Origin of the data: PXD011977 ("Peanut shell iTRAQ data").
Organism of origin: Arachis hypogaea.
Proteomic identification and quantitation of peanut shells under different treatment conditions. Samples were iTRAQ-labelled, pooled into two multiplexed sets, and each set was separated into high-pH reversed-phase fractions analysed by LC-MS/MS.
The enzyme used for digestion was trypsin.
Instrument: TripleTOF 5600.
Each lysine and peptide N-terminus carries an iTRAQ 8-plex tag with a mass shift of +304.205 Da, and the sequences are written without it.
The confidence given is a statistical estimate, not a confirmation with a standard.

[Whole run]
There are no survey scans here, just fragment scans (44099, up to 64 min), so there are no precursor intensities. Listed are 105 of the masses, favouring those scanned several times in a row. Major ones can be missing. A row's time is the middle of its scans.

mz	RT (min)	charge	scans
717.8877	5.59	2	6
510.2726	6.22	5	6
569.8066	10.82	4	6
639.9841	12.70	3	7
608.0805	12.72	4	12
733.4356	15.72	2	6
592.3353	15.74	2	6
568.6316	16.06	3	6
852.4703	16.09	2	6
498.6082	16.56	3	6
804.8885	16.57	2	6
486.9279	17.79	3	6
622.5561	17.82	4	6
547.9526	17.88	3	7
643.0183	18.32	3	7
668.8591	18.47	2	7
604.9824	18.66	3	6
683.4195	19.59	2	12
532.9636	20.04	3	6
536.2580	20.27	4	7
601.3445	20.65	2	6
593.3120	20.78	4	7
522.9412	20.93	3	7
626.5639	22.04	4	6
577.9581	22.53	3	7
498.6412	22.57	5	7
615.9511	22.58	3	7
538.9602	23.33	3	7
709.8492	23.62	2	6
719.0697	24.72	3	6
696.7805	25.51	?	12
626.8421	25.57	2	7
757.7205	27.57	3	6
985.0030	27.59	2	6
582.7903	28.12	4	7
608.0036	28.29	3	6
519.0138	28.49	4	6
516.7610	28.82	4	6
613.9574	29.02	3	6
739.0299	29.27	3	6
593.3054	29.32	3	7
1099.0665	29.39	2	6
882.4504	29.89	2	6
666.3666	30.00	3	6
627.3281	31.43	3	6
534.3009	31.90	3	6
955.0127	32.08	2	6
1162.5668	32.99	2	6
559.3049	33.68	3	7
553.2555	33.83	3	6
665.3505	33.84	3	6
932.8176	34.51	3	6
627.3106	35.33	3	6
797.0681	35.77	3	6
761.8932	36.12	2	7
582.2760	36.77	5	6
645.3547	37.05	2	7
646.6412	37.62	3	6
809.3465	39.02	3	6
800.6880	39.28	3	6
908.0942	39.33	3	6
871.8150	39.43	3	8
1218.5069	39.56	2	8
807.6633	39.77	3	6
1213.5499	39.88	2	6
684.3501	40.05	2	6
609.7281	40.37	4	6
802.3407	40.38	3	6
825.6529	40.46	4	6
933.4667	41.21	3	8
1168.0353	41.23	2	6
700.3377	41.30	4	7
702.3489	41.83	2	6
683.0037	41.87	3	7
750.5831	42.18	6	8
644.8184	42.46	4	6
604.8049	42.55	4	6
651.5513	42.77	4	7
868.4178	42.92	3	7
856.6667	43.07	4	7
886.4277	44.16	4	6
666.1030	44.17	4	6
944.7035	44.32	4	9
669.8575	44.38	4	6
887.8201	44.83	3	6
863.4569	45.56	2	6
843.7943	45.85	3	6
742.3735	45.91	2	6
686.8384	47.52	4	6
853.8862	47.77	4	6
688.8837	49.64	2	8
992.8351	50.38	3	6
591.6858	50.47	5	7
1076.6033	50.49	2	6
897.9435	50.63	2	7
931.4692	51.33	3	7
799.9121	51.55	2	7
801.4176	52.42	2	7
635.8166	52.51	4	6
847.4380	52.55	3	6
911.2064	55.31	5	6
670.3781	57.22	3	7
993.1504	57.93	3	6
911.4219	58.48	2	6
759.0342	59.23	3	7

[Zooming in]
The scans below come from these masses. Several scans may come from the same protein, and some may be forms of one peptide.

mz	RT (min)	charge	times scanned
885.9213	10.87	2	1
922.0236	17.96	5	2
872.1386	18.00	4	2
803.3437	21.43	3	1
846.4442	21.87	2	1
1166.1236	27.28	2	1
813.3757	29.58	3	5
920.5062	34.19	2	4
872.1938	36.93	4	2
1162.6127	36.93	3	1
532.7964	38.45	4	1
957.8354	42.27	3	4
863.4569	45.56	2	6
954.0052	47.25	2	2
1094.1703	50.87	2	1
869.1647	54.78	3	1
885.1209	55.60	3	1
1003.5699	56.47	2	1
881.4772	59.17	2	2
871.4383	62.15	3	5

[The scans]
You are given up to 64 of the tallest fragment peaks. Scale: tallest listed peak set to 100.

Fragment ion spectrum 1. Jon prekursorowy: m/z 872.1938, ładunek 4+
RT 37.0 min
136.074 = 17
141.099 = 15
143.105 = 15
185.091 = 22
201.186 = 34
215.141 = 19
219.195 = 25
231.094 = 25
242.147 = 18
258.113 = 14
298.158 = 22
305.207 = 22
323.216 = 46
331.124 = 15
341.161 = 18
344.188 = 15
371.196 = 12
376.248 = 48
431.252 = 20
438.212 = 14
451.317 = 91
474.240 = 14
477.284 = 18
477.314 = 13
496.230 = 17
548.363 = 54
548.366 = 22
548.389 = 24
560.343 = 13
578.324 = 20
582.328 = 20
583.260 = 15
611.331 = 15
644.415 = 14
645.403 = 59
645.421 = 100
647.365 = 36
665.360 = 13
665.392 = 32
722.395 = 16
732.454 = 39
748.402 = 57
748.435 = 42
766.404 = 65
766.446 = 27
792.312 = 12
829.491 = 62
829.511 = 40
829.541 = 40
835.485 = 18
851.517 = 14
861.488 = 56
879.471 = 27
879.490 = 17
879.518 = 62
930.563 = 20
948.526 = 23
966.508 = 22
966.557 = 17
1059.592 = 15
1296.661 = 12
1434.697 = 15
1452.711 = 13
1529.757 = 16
Candidates: {"ATTSTISTNDSSLASTITELQETPSPPK": "90%"}
From: Fungal lipase-type domain-containing protein (Ahy_A06g026395, A0A445CKC6)
Fragment annotation:
185.09,int(PS)
323.22,y3^2
331.12,int(TND)
376.25,b1
451.32,y1
548.37,y2
560.34,b3-H2O
645.42,y3
647.37,b4-H2O
732.45,y4
748.40,b5-H2O
829.51,y5
851.52,a6
861.49,b6-H2O
879.52,b6
930.56,y6
948.53,b7-H2O
966.56,b7
1059.59,y7
1296.66,b10
1452.71,b12-H2O

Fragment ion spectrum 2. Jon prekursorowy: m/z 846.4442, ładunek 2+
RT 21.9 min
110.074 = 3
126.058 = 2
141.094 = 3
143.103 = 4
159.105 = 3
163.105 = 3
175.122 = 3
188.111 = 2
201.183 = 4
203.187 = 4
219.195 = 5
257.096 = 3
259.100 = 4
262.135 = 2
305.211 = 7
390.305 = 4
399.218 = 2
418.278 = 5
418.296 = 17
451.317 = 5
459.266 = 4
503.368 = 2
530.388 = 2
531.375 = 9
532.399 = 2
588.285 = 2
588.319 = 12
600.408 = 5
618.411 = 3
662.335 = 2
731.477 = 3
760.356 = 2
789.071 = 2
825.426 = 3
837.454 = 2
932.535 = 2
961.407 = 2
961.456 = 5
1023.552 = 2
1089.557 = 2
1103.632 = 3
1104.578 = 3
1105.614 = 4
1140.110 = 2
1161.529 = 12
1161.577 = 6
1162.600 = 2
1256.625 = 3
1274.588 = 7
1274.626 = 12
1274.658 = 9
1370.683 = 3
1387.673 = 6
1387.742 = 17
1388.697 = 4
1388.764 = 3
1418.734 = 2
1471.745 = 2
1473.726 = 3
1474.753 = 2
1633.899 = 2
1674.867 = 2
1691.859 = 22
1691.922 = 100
Candidates: {"LISLNSGDENAVR": "99%"}
From: 3-hydroxyisobutyryl-CoA hydrolase (Ahy_B10g101448, A0A444WZM6)
Fragment annotation:
175.12,y1
305.21,cleaved tag
390.31,a1
418.30,b1
459.27,y4
531.38,b2
588.32,y5
600.41,b3-H2O
618.41,b3
760.36,y7
837.45,precursor-H2O^2
1161.53,y11
1256.63,y12-H2O
1274.63,y12
1418.73,b11
1691.92,precursor

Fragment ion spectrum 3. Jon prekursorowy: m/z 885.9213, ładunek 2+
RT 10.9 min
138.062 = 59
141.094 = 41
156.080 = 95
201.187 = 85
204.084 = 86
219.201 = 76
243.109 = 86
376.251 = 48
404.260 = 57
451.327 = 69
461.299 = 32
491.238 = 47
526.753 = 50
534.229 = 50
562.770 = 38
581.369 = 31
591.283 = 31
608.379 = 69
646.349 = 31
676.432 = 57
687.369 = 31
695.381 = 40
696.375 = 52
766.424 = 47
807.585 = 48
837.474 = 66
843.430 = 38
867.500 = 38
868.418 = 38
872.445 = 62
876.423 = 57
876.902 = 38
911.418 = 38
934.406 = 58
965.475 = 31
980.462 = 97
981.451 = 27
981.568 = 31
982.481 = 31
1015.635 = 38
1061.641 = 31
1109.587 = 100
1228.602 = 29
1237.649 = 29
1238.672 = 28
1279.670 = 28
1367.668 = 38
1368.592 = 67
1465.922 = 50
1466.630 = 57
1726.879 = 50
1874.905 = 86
Candidates: {"VGFSAASGQQYQSH": "80%"}
From: Alpha-methyl-mannoside-specific lectin (Q70DJ5), if the peptide is right
Fragment annotation:
243.11,y2
461.30,b2
534.23,y4
608.38,b3
837.47,b6
934.41,y8
1109.59,b9
1237.65,b10

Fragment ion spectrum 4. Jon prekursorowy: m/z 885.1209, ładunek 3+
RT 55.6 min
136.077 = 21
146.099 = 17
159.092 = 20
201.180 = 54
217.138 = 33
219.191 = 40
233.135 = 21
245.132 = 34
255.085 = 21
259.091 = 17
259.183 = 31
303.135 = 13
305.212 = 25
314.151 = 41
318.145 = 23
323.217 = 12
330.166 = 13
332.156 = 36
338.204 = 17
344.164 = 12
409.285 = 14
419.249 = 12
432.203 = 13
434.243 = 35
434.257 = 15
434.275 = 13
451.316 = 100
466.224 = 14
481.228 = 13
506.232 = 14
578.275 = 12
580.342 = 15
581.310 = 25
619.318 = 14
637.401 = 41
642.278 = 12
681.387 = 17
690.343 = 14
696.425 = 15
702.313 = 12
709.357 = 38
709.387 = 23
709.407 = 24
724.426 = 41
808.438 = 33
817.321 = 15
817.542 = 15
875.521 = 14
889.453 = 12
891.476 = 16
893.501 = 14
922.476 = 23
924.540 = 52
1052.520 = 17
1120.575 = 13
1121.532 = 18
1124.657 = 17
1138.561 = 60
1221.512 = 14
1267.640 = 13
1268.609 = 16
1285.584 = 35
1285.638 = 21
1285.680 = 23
Candidates: {"EFQVNESFPFSISLSWK": "99%"}
From: Uncharacterized protein (Ahy_A07g037359, A0A445CIH8)
Fragment annotation:
159.09,imm W
305.21,cleaved tag
314.15,int(SFP-H2O)
332.16,int(SFP)
434.26,b1
451.32,y1
637.40,y2
681.39,a3
709.39,b3
724.43,y3
808.44,b4
922.48,b5
924.54,y5
1120.58,b7-H2O
1121.53,b7-NH3
1124.66,y7
1138.56,b7
1267.64,b8-H2O
1268.61,b8-NH3
1285.64,b8

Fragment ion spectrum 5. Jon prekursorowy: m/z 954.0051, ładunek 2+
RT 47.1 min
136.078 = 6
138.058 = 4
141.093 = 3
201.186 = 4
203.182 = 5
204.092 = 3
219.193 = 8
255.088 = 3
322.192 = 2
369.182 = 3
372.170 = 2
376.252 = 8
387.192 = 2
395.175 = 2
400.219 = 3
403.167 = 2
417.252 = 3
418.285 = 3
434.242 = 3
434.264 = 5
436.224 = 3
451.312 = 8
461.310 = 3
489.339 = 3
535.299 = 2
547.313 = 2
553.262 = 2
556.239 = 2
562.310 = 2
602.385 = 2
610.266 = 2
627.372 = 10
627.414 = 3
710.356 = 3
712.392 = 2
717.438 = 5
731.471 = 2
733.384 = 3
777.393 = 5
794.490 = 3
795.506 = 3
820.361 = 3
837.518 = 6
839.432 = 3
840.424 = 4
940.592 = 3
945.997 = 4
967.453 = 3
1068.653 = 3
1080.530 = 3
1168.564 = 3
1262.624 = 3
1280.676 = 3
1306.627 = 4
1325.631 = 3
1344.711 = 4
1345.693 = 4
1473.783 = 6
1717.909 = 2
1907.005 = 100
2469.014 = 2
Candidates: {"EEFEQLSIPILER": "99%"}
From: Uncharacterized protein (Ahy_A07g037359, A0A445CIH8)
Fragment annotation:
400.22,y3-NH3
417.25,y3
434.26,b1
535.30,a2
627.37,y5
710.36,b3
940.59,y8
967.45,b5
1068.65,y9
1080.53,b6
1280.68,b8
1473.78,y12

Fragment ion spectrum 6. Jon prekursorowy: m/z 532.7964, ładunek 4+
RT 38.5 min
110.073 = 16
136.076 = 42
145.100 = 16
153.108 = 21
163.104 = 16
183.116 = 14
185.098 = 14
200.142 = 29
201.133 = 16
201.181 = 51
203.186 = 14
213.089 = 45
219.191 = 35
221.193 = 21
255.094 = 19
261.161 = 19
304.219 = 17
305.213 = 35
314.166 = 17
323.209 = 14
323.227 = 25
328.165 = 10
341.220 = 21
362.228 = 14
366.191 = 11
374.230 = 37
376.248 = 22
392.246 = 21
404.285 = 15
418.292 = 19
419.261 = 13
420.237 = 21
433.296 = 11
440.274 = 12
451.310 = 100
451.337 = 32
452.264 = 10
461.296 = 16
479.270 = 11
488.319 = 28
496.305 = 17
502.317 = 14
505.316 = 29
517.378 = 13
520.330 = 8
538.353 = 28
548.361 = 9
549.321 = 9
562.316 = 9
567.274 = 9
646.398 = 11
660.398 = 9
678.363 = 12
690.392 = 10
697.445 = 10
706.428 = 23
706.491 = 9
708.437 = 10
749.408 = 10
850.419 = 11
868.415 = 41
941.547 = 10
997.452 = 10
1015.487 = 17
Candidates: not identified

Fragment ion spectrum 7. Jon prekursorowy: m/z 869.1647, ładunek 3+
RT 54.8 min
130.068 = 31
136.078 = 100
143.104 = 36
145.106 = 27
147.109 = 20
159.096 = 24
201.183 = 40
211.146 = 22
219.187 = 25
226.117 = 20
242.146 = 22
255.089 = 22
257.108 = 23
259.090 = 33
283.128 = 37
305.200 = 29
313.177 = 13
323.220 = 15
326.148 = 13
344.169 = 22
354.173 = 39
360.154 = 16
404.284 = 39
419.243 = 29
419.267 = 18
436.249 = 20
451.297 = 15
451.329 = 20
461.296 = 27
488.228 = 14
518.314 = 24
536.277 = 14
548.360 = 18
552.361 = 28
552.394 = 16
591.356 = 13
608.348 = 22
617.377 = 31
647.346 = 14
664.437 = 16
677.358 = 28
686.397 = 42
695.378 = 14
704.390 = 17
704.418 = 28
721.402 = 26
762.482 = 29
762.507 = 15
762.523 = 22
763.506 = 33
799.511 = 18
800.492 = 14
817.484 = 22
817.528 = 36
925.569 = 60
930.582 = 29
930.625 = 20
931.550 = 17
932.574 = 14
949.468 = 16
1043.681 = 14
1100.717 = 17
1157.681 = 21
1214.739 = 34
Candidates: {"NVVSIILGGGPGAQLYPITK": "45%", "NVVSIILGGGPGAQLYPLTK": "45%"}
From: Glucose-1-phosphate adenylyltransferase (Ahy_A03g016516, A0A445E3G2)
Fragment annotation for the first candidate:
136.08,imm Y
226.12,int(PGA)
518.31,b2
552.36,y2
704.42,b4
762.51,y4
799.51,b5-H2O
800.49,b5-NH3
925.57,y5
930.58,b6
1043.68,b7
1100.72,b8
1214.74,b10

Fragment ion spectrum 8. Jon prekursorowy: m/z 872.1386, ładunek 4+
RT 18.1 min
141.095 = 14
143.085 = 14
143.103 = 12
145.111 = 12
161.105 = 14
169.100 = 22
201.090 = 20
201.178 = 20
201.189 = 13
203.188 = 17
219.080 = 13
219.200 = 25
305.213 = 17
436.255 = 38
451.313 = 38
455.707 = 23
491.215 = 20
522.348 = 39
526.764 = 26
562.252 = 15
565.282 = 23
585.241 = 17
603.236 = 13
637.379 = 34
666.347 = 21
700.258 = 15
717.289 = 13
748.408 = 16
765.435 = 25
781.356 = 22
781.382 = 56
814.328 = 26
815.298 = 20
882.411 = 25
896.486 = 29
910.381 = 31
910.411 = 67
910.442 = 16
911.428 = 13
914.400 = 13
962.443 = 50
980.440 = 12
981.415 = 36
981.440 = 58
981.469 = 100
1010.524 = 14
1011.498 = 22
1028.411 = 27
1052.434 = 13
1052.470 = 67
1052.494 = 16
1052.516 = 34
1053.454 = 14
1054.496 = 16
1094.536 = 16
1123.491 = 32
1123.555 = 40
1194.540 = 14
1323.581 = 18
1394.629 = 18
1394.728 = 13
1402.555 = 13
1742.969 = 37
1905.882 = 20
Candidates: {"METDEAAAAEAPAPPSSTDNDVN[Deamidated]MQDAK": "55%", "METDEAAAAEAPAPPSSTDN[Deamidated]DVNMQDAK": "35%"}
From: Uncharacterized protein (Ahy_A07g037359, A0A445CIH8)
Fragment annotation for the first candidate:
305.21,cleaved tag
436.26,b1
451.31,y1
522.35,y2
565.28,b2
637.38,y3
666.35,b3
748.41,y4-NH3
765.44,y4
781.38,b4
882.41,a5
896.49,y5
910.41,b5
962.44,y15^2
981.44,b6
1011.50,y6
1052.49,b7
1194.54,b9
1323.58,b10
1394.63,b11
1905.88,y15-H2O

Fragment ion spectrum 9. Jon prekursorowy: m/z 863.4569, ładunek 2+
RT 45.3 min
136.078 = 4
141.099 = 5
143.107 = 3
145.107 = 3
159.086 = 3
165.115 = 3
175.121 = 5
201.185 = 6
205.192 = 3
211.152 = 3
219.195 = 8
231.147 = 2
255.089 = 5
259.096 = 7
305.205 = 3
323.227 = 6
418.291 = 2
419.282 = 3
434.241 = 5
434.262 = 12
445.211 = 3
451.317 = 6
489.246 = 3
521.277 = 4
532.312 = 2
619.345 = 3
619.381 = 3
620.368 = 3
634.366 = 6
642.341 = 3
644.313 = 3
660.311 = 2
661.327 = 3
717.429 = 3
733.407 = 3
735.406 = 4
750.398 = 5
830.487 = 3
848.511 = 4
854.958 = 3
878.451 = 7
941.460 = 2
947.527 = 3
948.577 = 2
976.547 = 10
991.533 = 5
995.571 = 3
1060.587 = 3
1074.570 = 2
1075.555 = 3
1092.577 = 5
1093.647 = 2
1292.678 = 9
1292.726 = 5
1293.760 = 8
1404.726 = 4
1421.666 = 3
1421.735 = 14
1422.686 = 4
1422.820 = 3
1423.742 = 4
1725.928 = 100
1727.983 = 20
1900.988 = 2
Candidates: {"ESLTIQMPSFLR": "99%"}
From: Glucose-1-phosphate adenylyltransferase (Ahy_A03g016516, A0A445E3G2)
Fragment annotation:
175.12,y1
434.26,b1
521.28,b2
619.35,y5
634.37,b3
735.41,b4
750.40,y6
830.49,b5-H2O
848.51,b5
854.96,precursor-NH3^2
878.45,y7
976.55,b6
991.53,y8
1074.57,y9-H2O
1075.56,y9-NH3
1092.58,y9
1292.73,y11
1421.74,b10-NH3

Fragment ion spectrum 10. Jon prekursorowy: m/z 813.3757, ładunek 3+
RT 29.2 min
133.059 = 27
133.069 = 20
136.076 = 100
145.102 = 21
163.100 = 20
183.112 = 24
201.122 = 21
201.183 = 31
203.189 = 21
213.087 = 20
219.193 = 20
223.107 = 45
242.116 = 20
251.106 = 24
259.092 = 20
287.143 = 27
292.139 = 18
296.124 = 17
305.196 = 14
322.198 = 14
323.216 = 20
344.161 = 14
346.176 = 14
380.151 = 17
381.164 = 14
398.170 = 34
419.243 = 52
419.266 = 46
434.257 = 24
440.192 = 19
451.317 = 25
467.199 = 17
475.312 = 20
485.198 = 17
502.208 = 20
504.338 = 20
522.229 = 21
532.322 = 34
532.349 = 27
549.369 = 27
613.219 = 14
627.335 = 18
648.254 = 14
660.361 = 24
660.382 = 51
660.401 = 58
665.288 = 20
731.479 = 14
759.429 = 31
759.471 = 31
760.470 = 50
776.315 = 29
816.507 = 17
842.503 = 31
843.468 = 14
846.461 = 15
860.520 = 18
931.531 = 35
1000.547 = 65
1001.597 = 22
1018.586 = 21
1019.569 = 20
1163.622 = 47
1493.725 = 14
Candidates: {"NLQVTASYPDGQSYQVSYN": "85%"}
From: Alpha-methyl-mannoside-specific lectin (Q70DJ5)
Fragment annotation:
133.06,y1
136.08,imm Y
296.12,y2
398.17,int(PDGQ)
485.20,int(PDGQS)
504.34,a2
532.35,b2
660.40,b3
731.48,a4
759.47,b4
842.50,b5-H2O
860.52,b5
1018.59,b7
1163.62,b8-H2O

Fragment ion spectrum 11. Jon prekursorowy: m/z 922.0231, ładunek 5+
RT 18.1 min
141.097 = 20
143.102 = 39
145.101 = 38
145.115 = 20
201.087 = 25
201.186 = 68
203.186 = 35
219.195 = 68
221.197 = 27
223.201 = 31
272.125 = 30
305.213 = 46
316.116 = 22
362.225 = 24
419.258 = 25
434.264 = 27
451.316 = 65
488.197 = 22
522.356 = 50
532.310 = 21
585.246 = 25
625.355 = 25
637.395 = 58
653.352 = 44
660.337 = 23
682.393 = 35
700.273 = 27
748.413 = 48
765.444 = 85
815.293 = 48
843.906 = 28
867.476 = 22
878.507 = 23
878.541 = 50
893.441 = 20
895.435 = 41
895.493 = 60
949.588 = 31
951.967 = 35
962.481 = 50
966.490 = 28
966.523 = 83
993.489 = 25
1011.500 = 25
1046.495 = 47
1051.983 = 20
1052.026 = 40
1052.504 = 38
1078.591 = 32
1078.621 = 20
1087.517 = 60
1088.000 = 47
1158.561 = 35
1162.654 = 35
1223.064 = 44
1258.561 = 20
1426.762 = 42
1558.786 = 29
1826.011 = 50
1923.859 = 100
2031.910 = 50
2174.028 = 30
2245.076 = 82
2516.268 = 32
Candidates: {"ESAGEDTKMETDEAAAAEAPAPPSSTDNDVNMQDAK": "90%"}
From: Uncharacterized protein (Ahy_A07g037359, A0A445CIH8)
Fragment annotation:
272.13,int(EAA)
305.21,cleaved tag
316.12,int(DEA)
434.26,b1
451.32,y1
488.20,int(PSSTD)
522.36,y2
748.41,y4-NH3
765.44,y4
951.97,b12^2
993.49,y6-NH3
1087.52,b15^2
1158.56,b17^2
1223.06,b18^2
1426.76,b8
2174.03,b15
2245.08,b16

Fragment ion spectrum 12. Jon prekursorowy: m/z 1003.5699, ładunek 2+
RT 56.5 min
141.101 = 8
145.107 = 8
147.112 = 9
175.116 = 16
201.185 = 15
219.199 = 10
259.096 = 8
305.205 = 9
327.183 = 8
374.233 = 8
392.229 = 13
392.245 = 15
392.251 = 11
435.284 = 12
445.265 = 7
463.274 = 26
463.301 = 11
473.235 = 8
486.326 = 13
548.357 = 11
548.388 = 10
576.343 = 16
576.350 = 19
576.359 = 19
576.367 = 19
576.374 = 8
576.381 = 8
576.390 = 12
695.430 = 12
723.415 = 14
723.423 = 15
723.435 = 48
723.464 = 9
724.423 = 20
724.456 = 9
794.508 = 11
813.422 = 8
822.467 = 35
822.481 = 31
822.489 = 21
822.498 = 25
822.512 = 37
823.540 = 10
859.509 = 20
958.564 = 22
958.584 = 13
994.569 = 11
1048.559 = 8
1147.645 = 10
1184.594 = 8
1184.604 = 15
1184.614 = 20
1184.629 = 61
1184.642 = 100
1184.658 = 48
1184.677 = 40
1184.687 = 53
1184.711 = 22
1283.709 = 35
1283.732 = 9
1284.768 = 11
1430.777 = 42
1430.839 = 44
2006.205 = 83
Candidates: {"SALFVPEVPFEVLVR": "99%"}
From: Dynamin-related protein 3A (Ahy_B10g101201, A0A444WZ08)
Fragment annotation:
175.12,y1
392.25,b1
435.28,a2
445.27,b2-H2O
463.27,b2
473.24,int(FVPE)
548.36,a3
576.37,b3
695.43,a4
723.44,b4
794.51,a5
822.50,b5
859.51,y7
958.56,y8
994.57,precursor-H2O^2
1147.65,b8
1184.66,y10
1283.73,y11
1430.78,y12

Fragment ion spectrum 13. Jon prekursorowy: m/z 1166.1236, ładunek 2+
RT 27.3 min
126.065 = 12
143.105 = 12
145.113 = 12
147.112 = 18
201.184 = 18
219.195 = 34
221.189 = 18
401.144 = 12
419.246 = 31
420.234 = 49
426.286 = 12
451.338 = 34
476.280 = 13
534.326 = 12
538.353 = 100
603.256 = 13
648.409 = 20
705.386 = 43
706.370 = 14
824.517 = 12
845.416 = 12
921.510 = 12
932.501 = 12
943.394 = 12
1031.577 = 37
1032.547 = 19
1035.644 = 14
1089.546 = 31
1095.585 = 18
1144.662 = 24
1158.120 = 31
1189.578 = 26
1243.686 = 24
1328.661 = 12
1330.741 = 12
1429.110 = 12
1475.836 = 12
Candidates: {"NGQTLNVLVSYDANSK": "90%"}
From: Alpha-methyl-mannoside-specific lectin (Q70DJ5)
Fragment annotation:
476.28,b2
538.35,y2
705.39,b4
932.50,b6
1031.58,b7
1144.66,b8
1330.74,b10
1475.84,b11-H2O

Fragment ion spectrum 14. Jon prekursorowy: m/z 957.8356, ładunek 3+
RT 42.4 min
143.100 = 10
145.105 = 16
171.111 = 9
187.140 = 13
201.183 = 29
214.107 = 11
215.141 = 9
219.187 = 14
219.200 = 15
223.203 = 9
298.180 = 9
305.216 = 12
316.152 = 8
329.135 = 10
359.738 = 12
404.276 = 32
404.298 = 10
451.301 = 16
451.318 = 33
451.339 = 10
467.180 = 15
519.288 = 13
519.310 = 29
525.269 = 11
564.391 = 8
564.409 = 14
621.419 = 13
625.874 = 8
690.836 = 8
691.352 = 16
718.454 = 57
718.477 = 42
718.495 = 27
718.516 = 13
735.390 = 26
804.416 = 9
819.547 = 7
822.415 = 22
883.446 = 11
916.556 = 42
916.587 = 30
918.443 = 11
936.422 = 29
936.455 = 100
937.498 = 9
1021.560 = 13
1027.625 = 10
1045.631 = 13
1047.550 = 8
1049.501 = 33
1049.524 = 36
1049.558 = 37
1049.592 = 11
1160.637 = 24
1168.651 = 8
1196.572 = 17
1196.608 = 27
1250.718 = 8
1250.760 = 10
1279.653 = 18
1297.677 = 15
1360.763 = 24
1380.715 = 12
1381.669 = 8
Candidates: {"VDTDSNLFTTITVDEPTPGLK": "99%"}
From: Uncharacterized protein (Ahy_A04g017726, A0A444ZQ84)
Fragment annotation:
171.11,int(GL)
215.14,int(TI)
305.22,cleaved tag
316.15,int(TVD)
359.74,y4^2
404.28,b1
451.32,y1
519.31,b2
564.41,y2
621.42,y3
718.48,y4
735.39,b4
804.42,b5-H2O
822.42,b5
916.59,y6
918.44,b6-H2O
936.46,b6
1027.63,y7-H2O
1045.63,y7
1049.56,b7
1160.64,y8
1196.61,b8
1279.65,b9-H2O
1297.68,b9
1360.76,y10
1380.72,b10-H2O
1381.67,b10-NH3

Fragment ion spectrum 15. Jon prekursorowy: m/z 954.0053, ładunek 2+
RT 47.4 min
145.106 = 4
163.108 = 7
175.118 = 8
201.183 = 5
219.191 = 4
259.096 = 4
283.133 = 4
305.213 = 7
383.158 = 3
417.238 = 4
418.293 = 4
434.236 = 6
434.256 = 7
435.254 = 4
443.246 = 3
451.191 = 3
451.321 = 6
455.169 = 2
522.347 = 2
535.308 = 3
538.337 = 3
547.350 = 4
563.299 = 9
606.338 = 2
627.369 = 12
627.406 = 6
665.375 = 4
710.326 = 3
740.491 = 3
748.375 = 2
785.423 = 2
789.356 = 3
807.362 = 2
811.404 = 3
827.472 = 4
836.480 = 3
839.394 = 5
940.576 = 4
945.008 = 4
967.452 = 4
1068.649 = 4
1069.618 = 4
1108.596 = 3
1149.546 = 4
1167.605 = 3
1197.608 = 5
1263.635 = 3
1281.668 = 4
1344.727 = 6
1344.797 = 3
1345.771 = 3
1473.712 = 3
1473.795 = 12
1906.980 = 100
The same precursor as scan 5 and at about the same time. The peaks in common include scan 5's b1, b5, y8, y9 and y12.
Candidates: {"EEFEQLSIPILER": "99%"}
From: Uncharacterized protein (Ahy_A07g037359, A0A445CIH8)
Fragment annotation:
175.12,y1
305.21,cleaved tag
417.24,y3
434.26,b1
535.31,a2
563.30,b2
839.39,b4
940.58,y8
945.01,precursor-H2O^2
967.45,b5
1068.65,y9
1167.61,b7
1263.64,b8-NH3
1344.73,y11
1473.80,y12

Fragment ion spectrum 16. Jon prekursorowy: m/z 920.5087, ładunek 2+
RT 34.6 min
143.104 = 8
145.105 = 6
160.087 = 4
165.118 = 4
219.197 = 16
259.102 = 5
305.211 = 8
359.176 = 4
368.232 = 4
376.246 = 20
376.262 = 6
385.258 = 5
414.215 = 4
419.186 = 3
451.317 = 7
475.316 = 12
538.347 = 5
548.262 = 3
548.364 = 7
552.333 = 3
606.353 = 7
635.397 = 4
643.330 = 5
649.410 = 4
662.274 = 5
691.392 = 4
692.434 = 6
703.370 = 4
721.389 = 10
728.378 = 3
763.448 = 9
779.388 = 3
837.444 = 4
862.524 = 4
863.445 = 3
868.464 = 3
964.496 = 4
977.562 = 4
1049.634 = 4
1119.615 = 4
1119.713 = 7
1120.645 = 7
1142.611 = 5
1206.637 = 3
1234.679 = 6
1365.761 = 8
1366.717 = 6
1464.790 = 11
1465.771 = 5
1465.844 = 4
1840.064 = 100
Candidates: {"AVMDAATIAGLHPLR": "99%"}
From: Uncharacterized protein (Ahy_A07g037359, A0A445CIH8)
Fragment annotation:
305.21,cleaved tag
368.23,y3-NH3
376.25,b1
385.26,y3
475.32,b2
606.35,b3
635.40,y5
703.37,b4-H2O
721.39,b4
763.45,y7
863.45,b6
964.50,b7
977.56,y9
1234.68,y12
1464.79,y14

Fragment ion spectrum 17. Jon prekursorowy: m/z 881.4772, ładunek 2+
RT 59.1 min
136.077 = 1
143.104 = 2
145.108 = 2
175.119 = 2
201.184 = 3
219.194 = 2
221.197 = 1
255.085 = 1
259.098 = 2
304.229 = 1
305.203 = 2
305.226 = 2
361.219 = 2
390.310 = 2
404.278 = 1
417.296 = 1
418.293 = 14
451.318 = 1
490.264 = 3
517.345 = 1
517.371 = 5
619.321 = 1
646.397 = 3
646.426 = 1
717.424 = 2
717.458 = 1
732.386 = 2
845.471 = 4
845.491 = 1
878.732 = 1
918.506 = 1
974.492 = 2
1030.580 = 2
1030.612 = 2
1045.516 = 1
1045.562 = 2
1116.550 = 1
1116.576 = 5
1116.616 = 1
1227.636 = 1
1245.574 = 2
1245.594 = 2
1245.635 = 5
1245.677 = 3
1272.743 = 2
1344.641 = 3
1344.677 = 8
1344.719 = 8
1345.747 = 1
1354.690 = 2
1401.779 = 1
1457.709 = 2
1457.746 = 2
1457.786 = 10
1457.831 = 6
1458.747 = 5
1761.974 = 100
Candidates: {"LVEAAELLEESVR": "99%"}
From: MICOS complex subunit MIC60 (Ahy_A03g011917, A0A445DS28)
Fragment annotation:
175.12,y1
361.22,y3
418.29,b1
490.26,y4
517.37,b2
646.40,b3
717.46,b4
732.39,y6
845.47,y7
1030.61,b7
1045.56,y9
1116.58,y10
1227.64,y11-H2O
1245.64,y11
1272.74,b9
1344.72,y12
1401.78,b10

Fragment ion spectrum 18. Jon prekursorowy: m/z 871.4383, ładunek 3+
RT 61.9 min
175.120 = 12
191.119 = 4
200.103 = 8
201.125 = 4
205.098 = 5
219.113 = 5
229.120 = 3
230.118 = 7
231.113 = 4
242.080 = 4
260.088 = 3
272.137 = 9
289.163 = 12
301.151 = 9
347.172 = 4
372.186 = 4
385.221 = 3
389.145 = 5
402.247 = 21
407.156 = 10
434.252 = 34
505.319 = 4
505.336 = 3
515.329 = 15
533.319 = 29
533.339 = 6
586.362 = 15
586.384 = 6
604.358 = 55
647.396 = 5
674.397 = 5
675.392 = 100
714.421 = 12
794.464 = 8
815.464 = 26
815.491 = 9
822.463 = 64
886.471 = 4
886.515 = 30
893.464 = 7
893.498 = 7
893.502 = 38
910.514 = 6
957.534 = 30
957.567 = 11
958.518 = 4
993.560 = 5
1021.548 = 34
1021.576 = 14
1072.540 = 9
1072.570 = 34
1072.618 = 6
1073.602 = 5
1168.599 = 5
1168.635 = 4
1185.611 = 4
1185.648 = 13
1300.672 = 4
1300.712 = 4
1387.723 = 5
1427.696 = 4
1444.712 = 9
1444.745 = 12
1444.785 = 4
Candidates: {"EVAAFAQFGSDLDAATQALLNR": "99%"}
From: ATP synthase subunit alpha (atp1, A0A8F2YUP9)
Fragment annotation:
175.12,y1
191.12,int(AF-CO)
200.10,int(AQ)
205.10,int(FG)
219.11,int(AF)
260.09,int(GSD)
272.14,y2-NH3
289.16,y2
301.15,int(ATQ)
347.17,int(FAQ)
372.19,int(AATQ)
385.22,y3-NH3
402.25,y3
407.16,int(FGSD)
434.25,b1
505.34,a2
515.33,y4
533.32,b2
586.36,y5
604.36,b3
647.40,a4
675.39,b4
714.42,y6
794.46,a5
815.46,y7
822.46,b5
886.52,y8
893.50,b6
957.53,y9
993.56,a7
1021.58,b7
1072.57,y10
1168.64,b8
1185.65,y11
1300.67,y12
1387.72,y13
1427.70,b11
1444.75,y14

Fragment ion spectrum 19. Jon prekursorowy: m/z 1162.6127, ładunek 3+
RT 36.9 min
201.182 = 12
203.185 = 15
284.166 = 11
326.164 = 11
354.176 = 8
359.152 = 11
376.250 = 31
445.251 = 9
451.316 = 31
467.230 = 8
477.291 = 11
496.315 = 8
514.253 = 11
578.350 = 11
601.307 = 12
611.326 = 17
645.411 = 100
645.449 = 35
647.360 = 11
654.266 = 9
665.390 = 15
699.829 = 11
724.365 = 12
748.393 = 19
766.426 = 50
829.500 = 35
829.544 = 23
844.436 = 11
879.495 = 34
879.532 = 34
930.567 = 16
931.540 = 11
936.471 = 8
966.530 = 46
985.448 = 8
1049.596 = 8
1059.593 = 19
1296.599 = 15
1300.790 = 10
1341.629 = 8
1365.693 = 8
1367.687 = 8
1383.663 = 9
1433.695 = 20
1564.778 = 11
Same neutral mass as scan 1, at another charge and at about the same time. Shared peaks include scan 1's b1, y1, y3, y5, y6 and y7.
Candidates: {"ATTSTISTNDSSLASTITELQETPSPPK": "90%"}
From: Fungal lipase-type domain-containing protein (Ahy_A06g026395, A0A445CKC6)
Fragment annotation:
359.15,int(QET)
376.25,b1
451.32,y1
477.29,b2
578.35,b3
645.41,y3
647.36,b4-H2O
665.39,b4
766.43,b5
829.50,y5
879.50,b6
930.57,y6
966.53,b7
1049.60,b8-H2O
1059.59,y7
1365.69,b11-H2O
1383.66,b11

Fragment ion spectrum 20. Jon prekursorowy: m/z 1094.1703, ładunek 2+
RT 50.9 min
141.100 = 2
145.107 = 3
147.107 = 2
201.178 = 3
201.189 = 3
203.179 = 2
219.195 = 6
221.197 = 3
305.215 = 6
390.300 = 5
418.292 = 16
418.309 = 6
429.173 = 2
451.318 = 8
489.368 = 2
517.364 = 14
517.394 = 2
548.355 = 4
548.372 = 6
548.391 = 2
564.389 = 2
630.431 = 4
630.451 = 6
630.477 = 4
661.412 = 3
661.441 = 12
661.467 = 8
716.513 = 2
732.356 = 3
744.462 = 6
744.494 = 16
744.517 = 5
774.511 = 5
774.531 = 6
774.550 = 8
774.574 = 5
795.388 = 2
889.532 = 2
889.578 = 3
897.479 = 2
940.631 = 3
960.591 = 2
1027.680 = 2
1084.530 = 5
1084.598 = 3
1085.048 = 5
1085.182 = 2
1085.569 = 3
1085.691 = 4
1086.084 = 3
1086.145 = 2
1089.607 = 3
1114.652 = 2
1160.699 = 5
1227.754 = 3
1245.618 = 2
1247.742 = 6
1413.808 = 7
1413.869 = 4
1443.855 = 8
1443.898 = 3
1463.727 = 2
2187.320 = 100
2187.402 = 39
Candidates: {"IVLNPVSSLADLPLK": "99%"}
From: UDP-glucose:glycoprotein glucosyltransferase (Ahy_A10g050686, A0A445BA60)
Fragment annotation:
390.30,a1
418.29,b1
451.32,y1
489.37,a2
517.36,b2
564.39,y2
630.45,b3
661.47,y3
744.49,b4
774.53,y4
889.58,y5
940.63,b6
960.59,y6
1085.18,precursor-H2O^2
1085.69,precursor-H2O^2 13C
1114.65,b8
1160.70,y8
1227.75,b9
1247.74,y9
1413.81,b11
1443.86,y11

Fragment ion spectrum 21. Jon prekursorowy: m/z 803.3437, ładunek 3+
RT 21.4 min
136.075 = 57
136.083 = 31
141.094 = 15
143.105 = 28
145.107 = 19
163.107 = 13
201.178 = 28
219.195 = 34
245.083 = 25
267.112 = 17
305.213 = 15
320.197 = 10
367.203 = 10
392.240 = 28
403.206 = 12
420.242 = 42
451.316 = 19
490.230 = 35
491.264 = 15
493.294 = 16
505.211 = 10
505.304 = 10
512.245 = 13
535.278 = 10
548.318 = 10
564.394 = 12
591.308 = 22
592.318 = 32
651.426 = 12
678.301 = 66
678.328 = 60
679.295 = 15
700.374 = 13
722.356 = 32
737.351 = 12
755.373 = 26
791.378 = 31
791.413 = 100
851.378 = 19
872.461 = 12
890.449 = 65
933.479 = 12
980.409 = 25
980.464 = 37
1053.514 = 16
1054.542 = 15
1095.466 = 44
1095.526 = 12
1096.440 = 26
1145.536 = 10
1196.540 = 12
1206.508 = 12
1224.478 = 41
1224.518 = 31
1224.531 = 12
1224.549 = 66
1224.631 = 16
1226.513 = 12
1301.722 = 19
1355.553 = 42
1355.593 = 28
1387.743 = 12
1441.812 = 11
Candidates: {"STNDEEDEMYVLSTSNNR": "99%"}
From: CAP-Gly domain-containing protein (Ahy_A04g020902, A0A445DIV9)
Fragment annotation:
136.08,imm Y
305.21,cleaved tag
392.24,b1
403.21,y3
490.23,y4
493.29,b2
678.33,y6
722.36,b4
791.41,y7
872.46,y8-H2O
980.46,b6
1053.51,y9
1095.47,b7
1206.51,b8-H2O
1224.52,b8
1355.55,b9

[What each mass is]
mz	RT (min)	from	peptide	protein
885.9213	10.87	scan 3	VGFSAASGQQYQSH (uncertain)	Alpha-methyl-mannoside-specific lectin (Q70DJ5), if the peptide is right
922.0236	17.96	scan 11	ESAGEDTKMETDEAAAAEAPAPPSSTDNDVNMQDAK	Uncharacterized protein (A0A445CIH8)
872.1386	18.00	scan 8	METDEAAAAEAPAPPSSTDNDVN[Deamidated]MQDAK (site uncertain)	Uncharacterized protein (A0A445CIH8)
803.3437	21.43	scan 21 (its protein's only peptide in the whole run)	STNDEEDEMYVLSTSNNR	CAP-Gly domain-containing protein (A0A445DIV9) (rests on one peptide)
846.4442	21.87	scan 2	LISLNSGDENAVR	3-hydroxyisobutyryl-CoA hydrolase (A0A444WZM6)
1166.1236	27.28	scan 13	NGQTLNVLVSYDANSK	Alpha-methyl-mannoside-specific lectin (Q70DJ5)
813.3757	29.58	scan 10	NLQVTASYPDGQSYQVSYN	Alpha-methyl-mannoside-specific lectin (Q70DJ5)
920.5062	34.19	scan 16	AVMDAATIAGLHPLR	Uncharacterized protein (A0A445CIH8)
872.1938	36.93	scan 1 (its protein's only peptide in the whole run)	ATTSTISTNDSSLASTITELQETPSPPK	Fungal lipase-type domain-containing protein (A0A445CKC6) (rests on one peptide)
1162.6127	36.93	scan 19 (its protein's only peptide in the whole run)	ATTSTISTNDSSLASTITELQETPSPPK	Fungal lipase-type domain-containing protein (A0A445CKC6) (rests on one peptide)
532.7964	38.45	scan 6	unknown	-
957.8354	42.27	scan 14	VDTDSNLFTTITVDEPTPGLK	Uncharacterized protein (A0A444ZQ84)
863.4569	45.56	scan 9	ESLTIQMPSFLR	Glucose-1-phosphate adenylyltransferase (A0A445E3G2)
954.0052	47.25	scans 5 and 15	EEFEQLSIPILER	Uncharacterized protein (A0A445CIH8)
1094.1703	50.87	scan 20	IVLNPVSSLADLPLK	UDP-glucose:glycoprotein glucosyltransferase (A0A445BA60)
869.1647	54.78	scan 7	NVVSIILGGGPGAQLYPITK (I or L uncertain)	Glucose-1-phosphate adenylyltransferase (A0A445E3G2)
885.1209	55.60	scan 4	EFQVNESFPFSISLSWK	Uncharacterized protein (A0A445CIH8)
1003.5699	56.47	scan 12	SALFVPEVPFEVLVR	Dynamin-related protein 3A (A0A444WZ08)
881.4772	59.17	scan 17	LVEAAELLEESVR	MICOS complex subunit MIC60 (A0A445DS28)
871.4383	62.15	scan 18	EVAAFAQFGSDLDAATQALLNR	atp1

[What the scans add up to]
- Scans 4, 5, 8, 11, 15 and 16: 5 peptides of Uncharacterized protein (Ahy_A07g037359, A0A445CIH8). These scans cover residues 155-169, 301-313, 388-404 and 512-547 of its 1769 residues.
- Scans 7 and 9: 2 peptides of Glucose-1-phosphate adenylyltransferase (Ahy_A03g016516, A0A445E3G2). These scans cover residues 64-75 and 82-101 of its 515 residues.
- Scans 10 and 13: 2 peptides of Alpha-methyl-mannoside-specific lectin (Q70DJ5). These scans cover residues 194-228 of its 280 residues. Scan 3 may belong here too.